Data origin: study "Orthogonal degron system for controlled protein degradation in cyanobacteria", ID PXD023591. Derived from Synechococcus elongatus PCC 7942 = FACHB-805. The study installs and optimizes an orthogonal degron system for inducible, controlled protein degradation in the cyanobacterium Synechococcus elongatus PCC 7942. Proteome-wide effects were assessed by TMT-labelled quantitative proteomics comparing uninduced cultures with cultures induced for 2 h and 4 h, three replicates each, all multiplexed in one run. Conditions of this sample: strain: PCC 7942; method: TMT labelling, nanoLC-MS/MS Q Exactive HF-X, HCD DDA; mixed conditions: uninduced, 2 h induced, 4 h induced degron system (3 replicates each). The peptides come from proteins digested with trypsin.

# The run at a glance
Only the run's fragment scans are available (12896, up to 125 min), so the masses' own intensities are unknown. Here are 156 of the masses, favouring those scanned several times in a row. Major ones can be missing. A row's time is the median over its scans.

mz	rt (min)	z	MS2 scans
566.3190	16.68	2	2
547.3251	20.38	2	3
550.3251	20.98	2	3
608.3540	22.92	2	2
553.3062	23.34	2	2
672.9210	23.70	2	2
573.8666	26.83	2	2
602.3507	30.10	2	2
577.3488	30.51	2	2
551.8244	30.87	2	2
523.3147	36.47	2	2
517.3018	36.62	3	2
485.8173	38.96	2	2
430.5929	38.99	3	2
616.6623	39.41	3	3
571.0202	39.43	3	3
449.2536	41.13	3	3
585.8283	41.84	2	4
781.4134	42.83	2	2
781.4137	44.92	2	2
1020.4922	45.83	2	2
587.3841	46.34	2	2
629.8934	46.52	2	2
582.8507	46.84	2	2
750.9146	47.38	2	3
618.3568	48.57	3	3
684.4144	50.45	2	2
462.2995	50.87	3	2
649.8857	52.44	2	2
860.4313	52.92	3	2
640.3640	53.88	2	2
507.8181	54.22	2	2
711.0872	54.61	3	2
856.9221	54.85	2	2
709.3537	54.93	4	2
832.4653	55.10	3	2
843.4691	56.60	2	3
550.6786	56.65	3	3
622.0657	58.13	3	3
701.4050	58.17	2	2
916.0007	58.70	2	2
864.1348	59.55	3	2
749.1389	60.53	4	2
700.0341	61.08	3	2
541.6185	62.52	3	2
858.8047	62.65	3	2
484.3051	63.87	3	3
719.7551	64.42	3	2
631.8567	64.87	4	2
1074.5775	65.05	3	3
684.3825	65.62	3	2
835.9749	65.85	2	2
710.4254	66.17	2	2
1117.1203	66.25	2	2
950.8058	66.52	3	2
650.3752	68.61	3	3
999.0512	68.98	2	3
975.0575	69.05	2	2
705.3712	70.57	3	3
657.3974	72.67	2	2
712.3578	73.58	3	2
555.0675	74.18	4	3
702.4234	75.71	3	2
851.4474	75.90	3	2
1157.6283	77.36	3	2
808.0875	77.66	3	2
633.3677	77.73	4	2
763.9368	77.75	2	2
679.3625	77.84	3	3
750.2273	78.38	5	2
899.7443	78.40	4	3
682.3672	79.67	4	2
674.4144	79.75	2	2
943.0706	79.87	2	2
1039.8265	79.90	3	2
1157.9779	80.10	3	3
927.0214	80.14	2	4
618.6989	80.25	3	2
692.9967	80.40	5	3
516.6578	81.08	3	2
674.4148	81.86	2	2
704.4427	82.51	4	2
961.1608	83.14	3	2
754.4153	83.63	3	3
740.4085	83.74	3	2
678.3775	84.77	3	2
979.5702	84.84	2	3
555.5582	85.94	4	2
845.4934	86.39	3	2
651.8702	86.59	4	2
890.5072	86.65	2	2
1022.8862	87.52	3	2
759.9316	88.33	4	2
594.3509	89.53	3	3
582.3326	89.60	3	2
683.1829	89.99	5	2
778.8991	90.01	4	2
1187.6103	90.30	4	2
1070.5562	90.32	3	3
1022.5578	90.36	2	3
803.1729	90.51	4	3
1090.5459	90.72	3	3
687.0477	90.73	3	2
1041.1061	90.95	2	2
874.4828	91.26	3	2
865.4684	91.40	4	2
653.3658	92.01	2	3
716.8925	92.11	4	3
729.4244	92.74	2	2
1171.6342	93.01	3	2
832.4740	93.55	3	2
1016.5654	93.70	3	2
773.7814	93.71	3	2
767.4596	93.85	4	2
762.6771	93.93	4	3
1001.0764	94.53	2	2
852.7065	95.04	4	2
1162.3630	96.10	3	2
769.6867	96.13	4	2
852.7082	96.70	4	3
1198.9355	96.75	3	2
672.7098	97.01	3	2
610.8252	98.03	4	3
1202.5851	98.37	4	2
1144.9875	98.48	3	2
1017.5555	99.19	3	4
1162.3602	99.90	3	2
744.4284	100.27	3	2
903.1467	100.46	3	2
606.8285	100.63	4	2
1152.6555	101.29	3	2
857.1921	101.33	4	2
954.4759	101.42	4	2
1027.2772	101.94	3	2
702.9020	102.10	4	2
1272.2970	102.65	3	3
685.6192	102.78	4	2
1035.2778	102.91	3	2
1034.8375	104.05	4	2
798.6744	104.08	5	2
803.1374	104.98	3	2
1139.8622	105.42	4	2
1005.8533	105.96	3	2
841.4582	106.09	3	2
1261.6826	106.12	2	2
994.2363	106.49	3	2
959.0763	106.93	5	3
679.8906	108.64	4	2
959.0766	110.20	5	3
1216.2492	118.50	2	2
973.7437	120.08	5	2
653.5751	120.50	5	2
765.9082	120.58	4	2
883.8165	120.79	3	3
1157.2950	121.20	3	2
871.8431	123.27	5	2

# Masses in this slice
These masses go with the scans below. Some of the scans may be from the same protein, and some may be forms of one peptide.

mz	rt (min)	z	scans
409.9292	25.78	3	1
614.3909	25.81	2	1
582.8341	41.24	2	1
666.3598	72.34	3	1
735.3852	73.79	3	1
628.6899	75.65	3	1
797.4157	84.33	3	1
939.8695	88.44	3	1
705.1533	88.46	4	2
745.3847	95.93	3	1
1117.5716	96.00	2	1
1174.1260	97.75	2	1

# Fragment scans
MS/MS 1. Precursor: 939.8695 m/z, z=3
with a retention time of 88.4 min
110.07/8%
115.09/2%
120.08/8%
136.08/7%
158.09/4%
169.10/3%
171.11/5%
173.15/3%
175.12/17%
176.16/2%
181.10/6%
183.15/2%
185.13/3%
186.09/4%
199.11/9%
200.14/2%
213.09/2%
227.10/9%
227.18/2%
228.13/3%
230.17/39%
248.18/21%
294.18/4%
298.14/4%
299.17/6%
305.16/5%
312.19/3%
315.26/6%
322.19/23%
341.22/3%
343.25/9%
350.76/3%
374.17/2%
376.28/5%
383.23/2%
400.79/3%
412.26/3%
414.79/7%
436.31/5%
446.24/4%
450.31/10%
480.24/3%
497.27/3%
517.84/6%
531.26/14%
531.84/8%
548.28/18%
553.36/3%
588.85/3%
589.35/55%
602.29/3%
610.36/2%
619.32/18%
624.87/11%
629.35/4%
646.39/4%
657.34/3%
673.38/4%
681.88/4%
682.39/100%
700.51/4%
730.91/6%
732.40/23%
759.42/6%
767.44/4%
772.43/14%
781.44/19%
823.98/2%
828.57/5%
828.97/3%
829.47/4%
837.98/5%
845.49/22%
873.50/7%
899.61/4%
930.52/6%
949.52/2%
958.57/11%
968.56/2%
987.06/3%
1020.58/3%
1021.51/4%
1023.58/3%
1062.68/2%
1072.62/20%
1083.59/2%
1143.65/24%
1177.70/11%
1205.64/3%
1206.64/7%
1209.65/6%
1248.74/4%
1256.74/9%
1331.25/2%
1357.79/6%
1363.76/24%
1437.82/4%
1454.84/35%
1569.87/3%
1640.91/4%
Matched peaks: immonium F = 120.08; immonium Y = 136.08; y1-NH3 = 158.09; int AP = 169.10; int PT-CO = 171.11; y1 = 175.12; int PT-H2O = 181.10; int LA = 185.13; int AN = 186.09; int PT = 199.11; int NL-CO = 200.14; int DP = 213.09; int PE = 227.10; int LL = 227.18; int NL = 228.13; tag ion = 230.17; int PTL-H2O = 294.18; int APE = 298.14; int LAN = 299.17; y2-NH3 = 305.16; int PTL = 312.19; a1 = 315.26; y2 = 322.19; int NLL = 341.22; b1 = 343.25; b2++ = 350.76; int PEF = 374.17; int PTLA = 383.23; int LANL = 412.26; b3++ = 414.79; b4++ = 450.31; int PTLAN = 497.27; y4-NH3 = 531.26; b5++ = 531.84; y4 = 548.28; b6++ = 589.35; y5-NH3 = 602.29; int PTLANL = 610.36; y5 = 619.32; b7++ = 624.87; b8-H2O++ = 673.38; b8++ = 682.39; b2 = 700.51; b9++ = 730.91; y6 = 732.40; b10-H2O++ = 772.43; b10++ = 781.44; b3 = 828.57; b11-H2O++ = 828.97; b11-NH3++ = 829.47; b11++ = 837.98; y7 = 845.49; b12++ = 873.50; b4 = 899.61; b13++ = 930.52; y8 = 958.57; b14++ = 987.06; b5 = 1062.68; y9 = 1072.62; y10 = 1143.65; b6 = 1177.70; b7 = 1248.74; y11 = 1256.74; y12 = 1357.79; b8 = 1363.76; y13-NH3 = 1437.82; y13 = 1454.84; y14 = 1569.87; y15 = 1640.91
Candidate sequences: {"(tmt)-IK(tmt)QAYDADPTLANLLLAPEFR": "secure"}

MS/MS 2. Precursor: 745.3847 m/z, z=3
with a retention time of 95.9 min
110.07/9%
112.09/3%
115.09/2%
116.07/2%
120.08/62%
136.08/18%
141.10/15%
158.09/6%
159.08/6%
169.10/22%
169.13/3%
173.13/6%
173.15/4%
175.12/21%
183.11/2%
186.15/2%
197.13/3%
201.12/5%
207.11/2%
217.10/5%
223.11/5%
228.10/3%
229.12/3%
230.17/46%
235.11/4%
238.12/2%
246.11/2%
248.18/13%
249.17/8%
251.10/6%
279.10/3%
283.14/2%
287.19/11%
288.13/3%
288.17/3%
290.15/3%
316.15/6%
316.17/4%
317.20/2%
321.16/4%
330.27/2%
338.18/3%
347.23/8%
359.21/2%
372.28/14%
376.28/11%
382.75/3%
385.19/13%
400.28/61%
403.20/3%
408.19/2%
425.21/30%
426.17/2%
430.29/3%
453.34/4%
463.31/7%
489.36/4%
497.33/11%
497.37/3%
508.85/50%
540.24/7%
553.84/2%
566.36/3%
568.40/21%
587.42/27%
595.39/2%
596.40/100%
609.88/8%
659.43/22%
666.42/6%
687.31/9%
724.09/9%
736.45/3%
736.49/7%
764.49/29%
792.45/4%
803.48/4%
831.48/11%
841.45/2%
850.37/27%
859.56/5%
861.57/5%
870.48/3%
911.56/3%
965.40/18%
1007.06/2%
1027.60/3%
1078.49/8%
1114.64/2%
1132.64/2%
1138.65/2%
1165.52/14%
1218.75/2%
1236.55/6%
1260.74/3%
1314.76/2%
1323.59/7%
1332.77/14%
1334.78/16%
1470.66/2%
Matched peaks: immonium R-NH3 = 112.09; immonium F = 120.08; immonium Y = 136.08; int PA-CO = 141.10; y1-NH3 = 158.09; int SA = 159.08; int PA = 169.10; int PV-CO = 169.13; int SL-CO = 173.13; y1 = 175.12; int SL-H2O = 183.11; int PV = 197.13; int SL = 201.12; int FS-CO = 207.11; int FS-H2O = 217.10; int SY-CO = 223.11; int SAS-H2O = 228.10; int LD = 229.12; tag ion = 230.17; int FS = 235.11; int SAS = 246.11; int SY = 251.10; int DY = 279.10; b1 = 287.19; int SLD = 316.15; int PAF = 316.17; y2-NH3 = 321.16; y2 = 338.18; a2 = 372.28; b2 = 400.28; int PAFS = 403.20; y3-NH3 = 408.19; y3 = 425.21; int DYF = 426.17; b3 = 497.33; y4 = 540.24; a4 = 568.40; b4 = 596.40; y5 = 687.31; a6 = 736.49; b6 = 764.49; y6 = 850.37; b7 = 911.56; y7 = 965.40; y8 = 1078.49; b10-H2O = 1138.65; y9 = 1165.52; y10 = 1236.55; y11 = 1323.59; y12 = 1470.66
Candidate sequences: {"(tmt)-GIPVPAFSASLDYFDSYR": "secure"}

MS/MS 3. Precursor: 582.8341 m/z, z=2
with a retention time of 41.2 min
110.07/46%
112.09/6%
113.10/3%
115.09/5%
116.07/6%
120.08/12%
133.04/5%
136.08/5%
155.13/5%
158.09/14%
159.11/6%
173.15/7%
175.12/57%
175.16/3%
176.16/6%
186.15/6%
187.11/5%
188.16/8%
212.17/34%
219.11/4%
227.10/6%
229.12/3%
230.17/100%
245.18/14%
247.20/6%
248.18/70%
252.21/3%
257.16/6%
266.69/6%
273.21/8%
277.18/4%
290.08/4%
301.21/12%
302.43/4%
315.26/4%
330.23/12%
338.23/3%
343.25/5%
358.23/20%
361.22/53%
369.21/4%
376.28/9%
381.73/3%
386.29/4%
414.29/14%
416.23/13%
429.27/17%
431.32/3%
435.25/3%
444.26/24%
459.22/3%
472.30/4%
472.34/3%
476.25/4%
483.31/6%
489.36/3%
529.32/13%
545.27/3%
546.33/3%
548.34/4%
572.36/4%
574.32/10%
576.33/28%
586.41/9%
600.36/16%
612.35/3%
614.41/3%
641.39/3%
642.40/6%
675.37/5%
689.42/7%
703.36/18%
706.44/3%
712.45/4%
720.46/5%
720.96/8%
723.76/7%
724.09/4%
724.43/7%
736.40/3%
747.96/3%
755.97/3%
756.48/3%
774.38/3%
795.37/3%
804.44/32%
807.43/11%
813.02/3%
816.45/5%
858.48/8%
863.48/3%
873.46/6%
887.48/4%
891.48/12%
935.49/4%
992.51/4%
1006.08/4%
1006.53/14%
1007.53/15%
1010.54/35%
Matched peaks: immonium R-NH3 = 112.09; immonium F = 120.08; y1-NH3 = 158.09; y1 = 175.12; tag ion = 230.17; y2-NH3 = 257.16; a1 = 330.23; b1 = 358.23; y3 = 361.22; b2 = 429.27; y4-NH3 = 459.22; y4 = 476.25; a3 = 548.34; prec-NH3++ = 574.32; b3 = 576.33; b4 = 689.42; y6 = 736.40; b5 = 804.44; y7 = 807.43; a6 = 863.48; b6-H2O = 873.46; b6 = 891.48
Candidate sequences: {"(tmt)-QAFIDSVR": "secure"}

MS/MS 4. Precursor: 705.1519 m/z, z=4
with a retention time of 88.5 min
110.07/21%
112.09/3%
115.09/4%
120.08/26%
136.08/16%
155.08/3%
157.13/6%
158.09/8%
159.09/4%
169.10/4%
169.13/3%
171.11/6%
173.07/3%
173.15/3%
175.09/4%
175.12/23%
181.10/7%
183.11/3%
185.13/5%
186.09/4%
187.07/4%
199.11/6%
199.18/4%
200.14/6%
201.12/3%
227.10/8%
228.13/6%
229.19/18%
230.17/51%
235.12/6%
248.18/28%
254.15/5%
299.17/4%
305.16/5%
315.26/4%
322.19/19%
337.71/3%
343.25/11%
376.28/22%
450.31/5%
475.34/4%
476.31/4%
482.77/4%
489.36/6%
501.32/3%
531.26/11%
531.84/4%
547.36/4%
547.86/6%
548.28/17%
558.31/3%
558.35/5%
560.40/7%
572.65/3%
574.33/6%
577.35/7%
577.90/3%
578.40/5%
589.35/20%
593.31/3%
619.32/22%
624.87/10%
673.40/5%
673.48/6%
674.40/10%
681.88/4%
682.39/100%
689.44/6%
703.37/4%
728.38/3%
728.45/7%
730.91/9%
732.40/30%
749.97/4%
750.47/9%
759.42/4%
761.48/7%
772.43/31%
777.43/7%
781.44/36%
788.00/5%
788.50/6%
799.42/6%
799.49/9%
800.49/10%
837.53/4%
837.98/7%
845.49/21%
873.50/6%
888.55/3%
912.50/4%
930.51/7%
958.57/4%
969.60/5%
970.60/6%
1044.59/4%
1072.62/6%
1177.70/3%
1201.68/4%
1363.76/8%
Same neutral mass as scan 1, at another charge and at about the same time. Recurring here: scan 1's y1, y2, y4, y5, y6, y7, y8 and y9.
Matched peaks: immonium R-NH3 = 112.09; immonium F = 120.08; immonium Y = 136.08; int LA-CO = 157.13; y1-NH3 = 158.09; int AP = 169.10; int PT-CO = 171.11; y1 = 175.12; int PT-H2O = 181.10; int LA = 185.13; int AN = 186.09; int DA = 187.07; int PT = 199.11; int NL-CO = 200.14; int PE = 227.10; int NL = 228.13; tag ion = 230.17; int LAN = 299.17; y2-NH3 = 305.16; a1 = 315.26; y2 = 322.19; b1 = 343.25; b4++ = 450.31; y4-NH3 = 531.26; b5++ = 531.84; y4 = 548.28; b6++ = 589.35; y5 = 619.32; b7++ = 624.87; b8++ = 682.39; b9++ = 730.91; y6 = 732.40; b10-H2O++ = 772.43; b10++ = 781.44; b11++ = 837.98; y7 = 845.49; b12++ = 873.50; b13++ = 930.51; y8 = 958.57; y9 = 1072.62; b6 = 1177.70; b8 = 1363.76
Candidate sequences: {"(tmt)-IK(tmt)QAYDADPTLANLLLAPEFR": "secure"}

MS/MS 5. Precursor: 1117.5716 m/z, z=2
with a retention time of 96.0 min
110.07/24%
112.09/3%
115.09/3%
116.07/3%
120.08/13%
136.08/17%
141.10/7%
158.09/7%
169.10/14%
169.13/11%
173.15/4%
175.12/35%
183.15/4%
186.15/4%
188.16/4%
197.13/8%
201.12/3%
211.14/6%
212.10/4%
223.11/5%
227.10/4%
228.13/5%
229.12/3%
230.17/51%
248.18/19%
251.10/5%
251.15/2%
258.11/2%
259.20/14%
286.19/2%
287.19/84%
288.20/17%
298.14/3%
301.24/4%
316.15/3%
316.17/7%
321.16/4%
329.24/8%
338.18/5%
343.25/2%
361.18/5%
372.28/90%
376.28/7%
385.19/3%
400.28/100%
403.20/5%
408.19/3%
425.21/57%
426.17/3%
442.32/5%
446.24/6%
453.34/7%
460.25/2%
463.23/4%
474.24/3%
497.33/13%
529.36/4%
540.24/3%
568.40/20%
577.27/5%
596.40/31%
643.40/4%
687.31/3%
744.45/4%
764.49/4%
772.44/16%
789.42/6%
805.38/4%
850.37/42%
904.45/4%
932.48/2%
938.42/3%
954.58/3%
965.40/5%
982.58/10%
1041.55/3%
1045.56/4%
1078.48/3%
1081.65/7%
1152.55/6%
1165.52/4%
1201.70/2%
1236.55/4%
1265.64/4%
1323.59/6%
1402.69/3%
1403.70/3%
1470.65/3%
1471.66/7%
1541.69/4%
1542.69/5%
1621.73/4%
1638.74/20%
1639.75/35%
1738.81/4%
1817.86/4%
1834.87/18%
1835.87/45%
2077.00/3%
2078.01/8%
Same neutral mass as scan 2, in a different charge state and at about the same time. The peaks in common include scan 2's y5, y6, y7, y8, y9, y10, y11 and y12.
Matched peaks: immonium R-NH3 = 112.09; immonium F = 120.08; immonium Y = 136.08; int PA-CO = 141.10; y1-NH3 = 158.09; int PA = 169.10; int PV-CO = 169.13; y1 = 175.12; int IP-CO = 183.15; int PV = 197.13; int SL = 201.12; int IP = 211.14; int SY-CO = 223.11; int LD = 229.12; tag ion = 230.17; int SY = 251.10; a1 = 259.20; b1 = 287.19; int SLD-H2O = 298.14; int SLD = 316.15; int PAF = 316.17; y2-NH3 = 321.16; y2 = 338.18; a2 = 372.28; b2 = 400.28; int PAFS = 403.20; y3-NH3 = 408.19; y3 = 425.21; int DYF = 426.17; int PAFSA = 474.24; b3 = 497.33; y4 = 540.24; a4 = 568.40; b4 = 596.40; y5 = 687.31; b6 = 764.49; y6 = 850.37; y7 = 965.40; y8 = 1078.48; y9 = 1165.52; y10 = 1236.55; y11 = 1323.59; y12 = 1470.65; y13 = 1541.69; y13 13C = 1542.69; y14-NH3 = 1621.73; y14 = 1638.74; y14 13C = 1639.75; y16 = 1834.87
Candidate sequences: {"(tmt)-GIPVPAFSASLDYFDSYR": "secure"}

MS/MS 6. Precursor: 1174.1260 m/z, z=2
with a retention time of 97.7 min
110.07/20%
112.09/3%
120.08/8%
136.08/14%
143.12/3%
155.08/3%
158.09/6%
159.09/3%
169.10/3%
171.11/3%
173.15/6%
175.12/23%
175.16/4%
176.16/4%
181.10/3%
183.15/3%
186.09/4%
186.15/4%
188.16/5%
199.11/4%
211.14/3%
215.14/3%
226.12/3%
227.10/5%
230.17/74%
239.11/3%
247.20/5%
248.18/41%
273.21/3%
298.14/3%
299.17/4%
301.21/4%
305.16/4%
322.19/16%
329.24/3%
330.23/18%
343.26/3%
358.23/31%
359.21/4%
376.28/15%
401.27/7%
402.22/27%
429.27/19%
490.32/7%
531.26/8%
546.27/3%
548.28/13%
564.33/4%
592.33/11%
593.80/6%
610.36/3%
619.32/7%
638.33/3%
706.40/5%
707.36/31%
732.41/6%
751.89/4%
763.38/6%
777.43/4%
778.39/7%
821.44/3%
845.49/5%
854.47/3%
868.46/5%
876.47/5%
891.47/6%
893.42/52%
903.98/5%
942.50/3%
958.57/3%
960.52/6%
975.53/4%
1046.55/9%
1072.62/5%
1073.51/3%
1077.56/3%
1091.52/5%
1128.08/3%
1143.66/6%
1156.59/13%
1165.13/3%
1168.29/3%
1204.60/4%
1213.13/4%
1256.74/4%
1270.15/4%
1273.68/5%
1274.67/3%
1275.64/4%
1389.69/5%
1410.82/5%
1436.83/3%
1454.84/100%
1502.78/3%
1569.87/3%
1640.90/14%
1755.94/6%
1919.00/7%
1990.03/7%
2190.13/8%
Compared with scan 4, this peptide measures about 470.34 Da lighter. Recurring here: scan 4's y1, y2, y4, y5, y6, y7, y8 and y9. Moved by the same mass: that scan's b6 to 707.36 (b4 here), b8 to 893.42 (b6 here).
Matched peaks: immonium R-NH3 = 112.09; immonium F = 120.08; immonium Y = 136.08; y1-NH3 = 158.09; int AP = 169.10; int PT-CO = 171.11; y1 = 175.12; int PT-H2O = 181.10; int AN = 186.09; int PT = 199.11; int TL = 215.14; int PE = 227.10; tag ion = 230.17; int APE = 298.14; int LAN = 299.17; y2-NH3 = 305.16; y2 = 322.19; a1 = 330.23; b1 = 358.23; a2 = 401.27; b2 = 429.27; y4-NH3 = 531.26; y4 = 548.28; a3 = 564.33; b3 = 592.33; int PTLANL = 610.36; y5 = 619.32; b4 = 707.36; y6 = 732.41; b5 = 778.39; y7 = 845.49; b6 = 893.42; y8 = 958.57; y9 = 1072.62; b8-H2O = 1073.51; b8 = 1091.52; y10 = 1143.66; prec-H2O++ = 1165.13; b9 = 1204.60; y11 = 1256.74; b10 = 1275.64; b11 = 1389.69; y13-H2O = 1436.83; y13 = 1454.84; b12 = 1502.78; y14 = 1569.87; y15 = 1640.90; y16 = 1755.94; y17 = 1919.00; y18 = 1990.03
Candidate sequences: {"(tmt)-QAYDADPTLANLLLAPEFR": "secure"}

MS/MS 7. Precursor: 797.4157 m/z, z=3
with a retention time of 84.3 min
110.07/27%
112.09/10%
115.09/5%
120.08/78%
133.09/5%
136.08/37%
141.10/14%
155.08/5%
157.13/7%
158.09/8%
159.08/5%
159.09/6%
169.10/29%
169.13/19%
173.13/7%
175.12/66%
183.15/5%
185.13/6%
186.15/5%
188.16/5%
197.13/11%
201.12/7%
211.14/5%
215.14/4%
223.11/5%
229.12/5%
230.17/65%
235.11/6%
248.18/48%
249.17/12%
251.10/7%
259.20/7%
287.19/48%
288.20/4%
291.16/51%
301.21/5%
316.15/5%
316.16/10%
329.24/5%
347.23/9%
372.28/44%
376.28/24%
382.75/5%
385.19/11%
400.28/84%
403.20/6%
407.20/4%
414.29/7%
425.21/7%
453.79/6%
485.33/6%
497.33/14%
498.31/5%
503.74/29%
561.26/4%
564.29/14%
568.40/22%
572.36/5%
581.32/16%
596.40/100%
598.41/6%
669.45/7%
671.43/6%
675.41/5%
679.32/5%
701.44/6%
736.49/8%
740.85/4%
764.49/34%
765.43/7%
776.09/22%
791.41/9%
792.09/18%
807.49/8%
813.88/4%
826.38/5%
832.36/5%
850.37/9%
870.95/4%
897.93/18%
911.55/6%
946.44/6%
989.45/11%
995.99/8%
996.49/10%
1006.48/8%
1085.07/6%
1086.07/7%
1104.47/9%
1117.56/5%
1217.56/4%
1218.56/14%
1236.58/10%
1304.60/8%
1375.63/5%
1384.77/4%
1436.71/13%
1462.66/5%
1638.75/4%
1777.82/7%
Relative to scan 2, the neutral mass is about 156.09 Da heavier. Shared peaks include scan 2's b1, b2, b3, b4, b6, b7 and y1. Moved by the same mass: that scan's y3 to 581.32 (y4 here), y6 to 1006.48 (y7 here).
Matched peaks: immonium R-NH3 = 112.09; immonium F = 120.08; immonium Y = 136.08; int PA-CO = 141.10; y1-NH3 = 158.09; int SA = 159.08; int PA = 169.10; int PV-CO = 169.13; int SL-CO = 173.13; y1 = 175.12; int IP-CO = 183.15; int PV = 197.13; int SL = 201.12; int IP = 211.14; int SY-CO = 223.11; int LD = 229.12; tag ion = 230.17; int FS = 235.11; int SY = 251.10; a1 = 259.20; b1 = 287.19; y4++ = 291.16; int SLD = 316.15; int PAF = 316.16; a2 = 372.28; b2 = 400.28; int PAFS = 403.20; int SYR = 407.20; b3 = 497.33; y7++ = 503.74; int PAFSAS = 561.26; y4-NH3 = 564.29; a4 = 568.40; y4 = 581.32; b4 = 596.40; y5-NH3 = 679.32; a6 = 736.49; b6 = 764.49; prec-H2O+++ = 791.41; y13++ = 813.88; y6-NH3 = 826.38; y15++ = 897.93; b7 = 911.55; y7-NH3 = 989.45; y17++ = 995.99; y17++ 13C = 996.49; y7 = 1006.48; y8-NH3 = 1104.47; y9-NH3 = 1217.56; y10-NH3 = 1304.60; y11-NH3 = 1375.63; b12 = 1384.77; y12-NH3 = 1462.66; y15-NH3 = 1777.82
Candidate sequences: {"(tmt)-GIPVPAFSASLDYFDSYRR": "secure"}

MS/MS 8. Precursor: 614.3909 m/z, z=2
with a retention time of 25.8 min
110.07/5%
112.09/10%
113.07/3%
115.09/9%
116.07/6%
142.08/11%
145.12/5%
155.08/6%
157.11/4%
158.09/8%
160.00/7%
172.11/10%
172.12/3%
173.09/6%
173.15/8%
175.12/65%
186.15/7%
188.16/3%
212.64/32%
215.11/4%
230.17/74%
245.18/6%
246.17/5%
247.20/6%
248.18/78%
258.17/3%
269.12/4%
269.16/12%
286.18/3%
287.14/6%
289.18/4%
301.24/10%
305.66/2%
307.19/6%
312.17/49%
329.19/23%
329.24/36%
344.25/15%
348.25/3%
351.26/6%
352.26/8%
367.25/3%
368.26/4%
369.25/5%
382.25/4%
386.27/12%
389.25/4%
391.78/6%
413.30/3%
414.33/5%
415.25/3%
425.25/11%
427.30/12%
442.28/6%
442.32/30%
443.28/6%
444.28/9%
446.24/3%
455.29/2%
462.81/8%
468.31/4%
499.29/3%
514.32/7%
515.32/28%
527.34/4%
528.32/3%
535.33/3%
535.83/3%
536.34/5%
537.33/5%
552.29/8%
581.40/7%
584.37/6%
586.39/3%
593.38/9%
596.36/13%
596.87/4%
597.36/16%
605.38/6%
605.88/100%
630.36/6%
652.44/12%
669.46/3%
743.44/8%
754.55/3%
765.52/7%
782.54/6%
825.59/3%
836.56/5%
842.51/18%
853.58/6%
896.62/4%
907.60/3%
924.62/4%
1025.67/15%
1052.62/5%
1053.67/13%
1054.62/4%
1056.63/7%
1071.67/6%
Matched peaks: immonium R-NH3 = 112.09; y1-H2O = 157.11; y1-NH3 = 158.09; y1 = 175.12; tag ion = 230.17; y2-NH3 = 287.14; b1 = 386.27; b5++ = 391.78; b6++ = 427.30; y4 = 446.24; b7++ = 462.81; b2-NH3 = 468.31; b8++ = 527.34; b3-NH3 = 581.40; prec-H2O++ = 605.38; prec-NH3++ = 605.88; y6 = 630.36; b4-NH3 = 652.44; b4 = 669.46; y7 = 743.44; a5 = 754.55; b5-NH3 = 765.52; b5 = 782.54; a6 = 825.59; b6-NH3 = 836.56; y8 = 842.51; b6 = 853.58; a7 = 896.62; b7-NH3 = 907.60; b7 = 924.62; a8 = 1025.67; b8 = 1053.67
Candidate sequences: {"(tmt)-RVIAIAAER": "secure"}

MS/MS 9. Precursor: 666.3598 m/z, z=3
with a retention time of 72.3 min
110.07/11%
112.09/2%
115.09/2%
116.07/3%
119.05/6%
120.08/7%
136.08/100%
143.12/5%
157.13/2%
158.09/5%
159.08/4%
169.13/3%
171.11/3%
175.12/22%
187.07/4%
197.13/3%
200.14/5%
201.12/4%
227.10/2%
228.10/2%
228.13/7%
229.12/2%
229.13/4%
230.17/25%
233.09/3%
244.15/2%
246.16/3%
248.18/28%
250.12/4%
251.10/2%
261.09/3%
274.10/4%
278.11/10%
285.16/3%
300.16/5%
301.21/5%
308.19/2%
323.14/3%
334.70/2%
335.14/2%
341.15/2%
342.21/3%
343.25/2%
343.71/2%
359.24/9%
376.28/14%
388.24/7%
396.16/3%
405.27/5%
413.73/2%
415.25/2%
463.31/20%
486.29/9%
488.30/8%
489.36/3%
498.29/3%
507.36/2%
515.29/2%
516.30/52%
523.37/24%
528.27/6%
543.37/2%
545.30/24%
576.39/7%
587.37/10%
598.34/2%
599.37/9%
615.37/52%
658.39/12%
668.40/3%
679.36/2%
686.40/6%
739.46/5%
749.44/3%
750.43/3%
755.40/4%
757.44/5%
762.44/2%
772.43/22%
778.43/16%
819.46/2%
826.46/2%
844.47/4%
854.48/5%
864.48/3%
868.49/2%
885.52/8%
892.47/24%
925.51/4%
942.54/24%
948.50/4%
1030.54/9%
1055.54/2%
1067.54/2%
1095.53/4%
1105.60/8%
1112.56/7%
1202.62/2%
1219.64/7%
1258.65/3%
Matched peaks: immonium R-NH3 = 112.09; immonium Y = 136.08; int GL-CO = 143.12; y1-NH3 = 158.09; int GE-CO = 159.08; int GL = 171.11; y1 = 175.12; int GE = 187.07; int QV-CO = 200.14; int QV = 228.13; y2-NH3 = 229.13; tag ion = 230.17; y2 = 246.16; int YN-CO = 250.12; int YN = 278.11; int GLN = 285.16; int LGE = 300.16; b1 = 301.21; int NYG = 335.14; y3-NH3 = 342.21; y3 = 359.24; b2 = 388.24; a3 = 488.30; b3-H2O = 498.29; b3 = 516.30; y5-NH3 = 528.27; y5 = 545.30; a4 = 587.37; b4-NH3 = 598.34; b4 = 615.37; y6 = 658.39; a5 = 750.43; y7-NH3 = 755.40; y7 = 772.43; b5 = 778.43; a6 = 864.48; y8-NH3 = 868.49; y8 = 885.52; b6 = 892.47; y9-NH3 = 925.51; y9 = 942.54; b7 = 1055.54; b8-NH3 = 1095.53; y10 = 1105.60; b8 = 1112.56; y11-NH3 = 1202.62; y11 = 1219.64
Candidate sequences: {"(tmt)-ASQVYNYGLNLGELAR": "secure"}

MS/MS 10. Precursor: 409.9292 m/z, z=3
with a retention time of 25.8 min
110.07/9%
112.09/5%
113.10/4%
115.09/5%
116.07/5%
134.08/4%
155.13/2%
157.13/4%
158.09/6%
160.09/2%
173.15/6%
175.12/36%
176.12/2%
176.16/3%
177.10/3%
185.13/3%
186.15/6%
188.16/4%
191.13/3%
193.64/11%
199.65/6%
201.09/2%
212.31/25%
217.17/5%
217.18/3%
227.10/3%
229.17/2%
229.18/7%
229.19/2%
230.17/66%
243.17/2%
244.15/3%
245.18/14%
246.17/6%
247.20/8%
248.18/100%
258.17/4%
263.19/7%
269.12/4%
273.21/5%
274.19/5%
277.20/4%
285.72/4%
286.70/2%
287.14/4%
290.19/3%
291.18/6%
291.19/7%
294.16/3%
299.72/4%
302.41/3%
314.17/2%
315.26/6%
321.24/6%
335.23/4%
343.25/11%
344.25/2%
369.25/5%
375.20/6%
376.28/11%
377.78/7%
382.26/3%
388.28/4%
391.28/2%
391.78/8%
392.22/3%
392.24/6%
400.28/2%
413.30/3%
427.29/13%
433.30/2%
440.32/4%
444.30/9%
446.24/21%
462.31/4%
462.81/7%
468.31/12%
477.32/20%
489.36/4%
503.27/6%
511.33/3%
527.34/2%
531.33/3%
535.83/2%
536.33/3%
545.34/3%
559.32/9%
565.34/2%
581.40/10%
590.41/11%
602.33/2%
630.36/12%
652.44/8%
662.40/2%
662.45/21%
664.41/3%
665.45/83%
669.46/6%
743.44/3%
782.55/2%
The same neutral mass as scan 8, at another charge and at about the same time. Recurring here: that scan's b5++, b6++, b7++, b8++, y1, y4, y6 and y7.
Matched peaks: immonium R-NH3 = 112.09; y1-NH3 = 158.09; y1 = 175.12; b1++ = 193.64; tag ion = 230.17; b2++ = 243.17; y2-NH3 = 287.14; b3++ = 299.72; b4++ = 335.23; y3 = 375.20; b5++ = 391.78; b6++ = 427.29; y4 = 446.24; b7++ = 462.81; b2-NH3 = 468.31; b8++ = 527.34; y5 = 559.32; b3-NH3 = 581.40; y6 = 630.36; b4-NH3 = 652.44; b4 = 669.46; y7 = 743.44; b5 = 782.55
Candidate sequences: {"(tmt)-RVIAIAAER": "secure"}

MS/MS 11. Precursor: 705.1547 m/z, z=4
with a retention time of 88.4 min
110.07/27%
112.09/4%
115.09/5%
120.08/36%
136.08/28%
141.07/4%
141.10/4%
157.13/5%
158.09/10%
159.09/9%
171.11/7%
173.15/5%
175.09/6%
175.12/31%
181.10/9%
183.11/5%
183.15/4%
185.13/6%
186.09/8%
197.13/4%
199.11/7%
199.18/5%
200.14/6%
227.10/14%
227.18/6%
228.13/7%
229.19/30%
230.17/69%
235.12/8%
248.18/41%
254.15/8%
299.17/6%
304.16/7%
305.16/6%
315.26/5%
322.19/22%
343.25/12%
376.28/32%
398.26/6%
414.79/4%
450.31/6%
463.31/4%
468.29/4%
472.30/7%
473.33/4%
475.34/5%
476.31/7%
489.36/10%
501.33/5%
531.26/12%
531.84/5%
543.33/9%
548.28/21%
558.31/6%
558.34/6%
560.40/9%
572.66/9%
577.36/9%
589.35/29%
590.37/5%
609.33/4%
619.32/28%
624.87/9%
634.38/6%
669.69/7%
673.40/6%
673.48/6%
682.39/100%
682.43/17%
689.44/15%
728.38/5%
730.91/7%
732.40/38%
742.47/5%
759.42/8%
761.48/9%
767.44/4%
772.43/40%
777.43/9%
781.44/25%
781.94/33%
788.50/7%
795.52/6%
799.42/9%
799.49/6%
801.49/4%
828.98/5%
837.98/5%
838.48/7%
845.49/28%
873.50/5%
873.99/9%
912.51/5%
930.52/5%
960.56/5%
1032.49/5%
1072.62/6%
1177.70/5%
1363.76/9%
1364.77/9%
The same neutral mass as scan 1, at another charge and at about the same time. The peaks in common include scan 1's b13++, y1, y2, y4, y5, y6, y7 and y9.
Matched peaks: immonium R-NH3 = 112.09; immonium F = 120.08; immonium Y = 136.08; int LA-CO = 157.13; y1-NH3 = 158.09; int PT-CO = 171.11; y1 = 175.12; int PT-H2O = 181.10; int LA = 185.13; int AN = 186.09; int PT = 199.11; int LL-CO = 199.18; int NL-CO = 200.14; int PE = 227.10; int LL = 227.18; int NL = 228.13; tag ion = 230.17; int LAN = 299.17; y2-NH3 = 305.16; a1 = 315.26; y2 = 322.19; b1 = 343.25; b3++ = 414.79; b4++ = 450.31; y4-NH3 = 531.26; b5++ = 531.84; y4 = 548.28; b6++ = 589.35; y5 = 619.32; b7++ = 624.87; b8++ = 682.39; b9++ = 730.91; y6 = 732.40; b10-H2O++ = 772.43; b10++ = 781.44; b10++ 13C = 781.94; b11-H2O++ = 828.98; b11++ = 837.98; b11++ 13C = 838.48; y7 = 845.49; b12++ = 873.50; b12++ 13C = 873.99; b13++ = 930.52; y9 = 1072.62; b6 = 1177.70; b8 = 1363.76; b8 13C = 1364.77
Candidate sequences: {"(tmt)-IK(tmt)QAYDADPTLANLLLAPEFR": "secure"}

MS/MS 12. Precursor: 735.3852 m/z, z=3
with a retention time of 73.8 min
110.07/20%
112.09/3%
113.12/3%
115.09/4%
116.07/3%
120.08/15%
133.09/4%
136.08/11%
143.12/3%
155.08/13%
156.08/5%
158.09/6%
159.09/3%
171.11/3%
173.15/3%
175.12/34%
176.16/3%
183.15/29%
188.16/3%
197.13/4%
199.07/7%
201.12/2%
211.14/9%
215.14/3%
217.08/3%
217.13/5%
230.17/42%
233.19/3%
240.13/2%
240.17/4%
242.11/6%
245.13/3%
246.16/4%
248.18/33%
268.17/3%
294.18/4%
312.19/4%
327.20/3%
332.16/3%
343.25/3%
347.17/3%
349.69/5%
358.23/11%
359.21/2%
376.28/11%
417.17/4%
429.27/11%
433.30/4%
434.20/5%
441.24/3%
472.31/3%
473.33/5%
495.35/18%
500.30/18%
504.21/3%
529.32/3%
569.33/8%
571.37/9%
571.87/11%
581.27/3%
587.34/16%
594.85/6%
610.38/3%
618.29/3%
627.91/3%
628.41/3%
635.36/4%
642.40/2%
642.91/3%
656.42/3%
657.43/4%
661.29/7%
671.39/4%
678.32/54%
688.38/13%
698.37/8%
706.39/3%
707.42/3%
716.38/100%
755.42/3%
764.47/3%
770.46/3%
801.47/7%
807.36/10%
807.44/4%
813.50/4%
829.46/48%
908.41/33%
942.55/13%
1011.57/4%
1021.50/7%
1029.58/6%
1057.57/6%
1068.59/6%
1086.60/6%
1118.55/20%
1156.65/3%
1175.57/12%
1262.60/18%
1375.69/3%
Matched peaks: immonium R-NH3 = 112.09; immonium F = 120.08; int GP = 155.08; y1-NH3 = 158.09; y1 = 175.12; int PI-CO = 183.15; int IT-H2O = 197.13; int SE-H2O = 199.07; int LS = 201.12; int PI = 211.14; int IT = 215.14; int SE = 217.08; int PF-CO = 217.13; tag ion = 230.17; int SGP = 242.11; int PF = 245.13; int GPI = 268.17; int PIT-H2O = 294.18; int PIT = 312.19; int PFS = 332.16; y3 = 347.17; b1 = 358.23; y4-NH3 = 417.17; b2 = 429.27; y4 = 434.20; int PITE = 441.24; a3 = 472.31; b3 = 500.30; int PFSGD = 504.21; b4-H2O = 569.33; y5 = 581.27; b4 = 587.34; y6-NH3 = 661.29; y6 = 678.32; a5 = 688.38; b5-H2O = 698.37; b5 = 716.38; a6 = 801.47; y7 = 807.36; b6 = 829.46; y8 = 908.41; b7 = 942.55; b8-H2O = 1011.57; y9 = 1021.50; b8 = 1029.58; b9-H2O = 1068.59; b9 = 1086.60; y10 = 1118.55; y11 = 1175.57; y12 = 1262.60; y13 = 1375.69
Candidate sequences: {"(tmt)-QAASEILSGPITEPFSGDR": "secure"}

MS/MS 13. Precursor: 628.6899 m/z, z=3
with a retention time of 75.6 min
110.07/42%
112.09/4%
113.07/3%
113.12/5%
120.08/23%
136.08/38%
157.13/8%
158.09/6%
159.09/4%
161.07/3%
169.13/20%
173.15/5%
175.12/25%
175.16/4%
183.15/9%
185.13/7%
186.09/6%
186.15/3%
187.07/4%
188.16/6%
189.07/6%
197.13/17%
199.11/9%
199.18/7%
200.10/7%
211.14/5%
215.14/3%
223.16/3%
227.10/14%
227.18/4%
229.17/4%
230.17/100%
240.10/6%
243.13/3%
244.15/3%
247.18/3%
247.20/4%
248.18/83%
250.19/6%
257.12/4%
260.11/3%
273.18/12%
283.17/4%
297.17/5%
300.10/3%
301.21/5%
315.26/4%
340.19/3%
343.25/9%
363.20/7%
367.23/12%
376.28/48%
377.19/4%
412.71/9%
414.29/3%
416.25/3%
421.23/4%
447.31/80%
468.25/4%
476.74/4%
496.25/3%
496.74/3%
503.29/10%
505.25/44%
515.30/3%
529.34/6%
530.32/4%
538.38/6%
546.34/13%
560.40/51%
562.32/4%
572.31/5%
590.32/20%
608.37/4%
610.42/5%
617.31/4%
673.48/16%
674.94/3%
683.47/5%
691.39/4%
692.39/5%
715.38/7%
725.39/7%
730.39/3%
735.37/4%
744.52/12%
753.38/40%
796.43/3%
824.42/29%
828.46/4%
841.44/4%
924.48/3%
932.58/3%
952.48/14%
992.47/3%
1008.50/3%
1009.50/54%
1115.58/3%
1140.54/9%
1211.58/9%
Matched peaks: immonium Y = 136.08; tag ion = 230.17; int AQG = 257.12; int GMA = 260.11; a1 = 315.26; b1 = 343.25; y1 = 376.28; y2 = 447.31; b2 = 503.29; y3 = 560.40; a3 = 562.32; b3-H2O = 572.31; b3 = 590.32; y4 = 673.48; y11++ = 691.39; a4 = 725.39; b4-H2O = 735.37; y5 = 744.52; b4 = 753.38; a5 = 796.43; b5 = 824.42; a6 = 924.48; y7 = 932.58; b6 = 952.48; b7-NH3 = 992.47; b7 = 1009.50; b8 = 1140.54; b9 = 1211.58
Candidate sequences: {"(tmt)-IC(cam)SYAQGMALLAK(tmt)": "secure"}

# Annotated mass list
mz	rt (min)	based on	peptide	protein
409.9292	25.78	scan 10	(tmt)-RVIAIAAER	gnd
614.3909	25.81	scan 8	(tmt)-RVIAIAAER	gnd
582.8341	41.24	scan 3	(tmt)-QAFIDSVR	gnd
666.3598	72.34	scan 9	(tmt)-ASQVYNYGLNLGELAR	gnd
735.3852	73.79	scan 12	(tmt)-QAASEILSGPITEPFSGDR	gnd
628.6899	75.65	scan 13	(tmt)-IC(cam)SYAQGMALLAK(tmt)	gnd
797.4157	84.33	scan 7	(tmt)-GIPVPAFSASLDYFDSYRR	gnd
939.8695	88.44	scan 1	(tmt)-IK(tmt)QAYDADPTLANLLLAPEFR	gnd
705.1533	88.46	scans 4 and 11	(tmt)-IK(tmt)QAYDADPTLANLLLAPEFR	gnd
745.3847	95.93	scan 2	(tmt)-GIPVPAFSASLDYFDSYR	gnd
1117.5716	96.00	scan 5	(tmt)-GIPVPAFSASLDYFDSYR	gnd
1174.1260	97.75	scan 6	(tmt)-QAYDADPTLANLLLAPEFR	gnd

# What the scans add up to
- Scans 1, 2, 3, 4, 5, 6, 7, 8, 9, 10, 11, 12 and 13: 9 peptides of 6-phosphogluconate dehydrogenase, decarboxylating (gnd, P21577). These scans cover residues 300-326, 334-362, 378-398 and 410-437 of its 471 residues.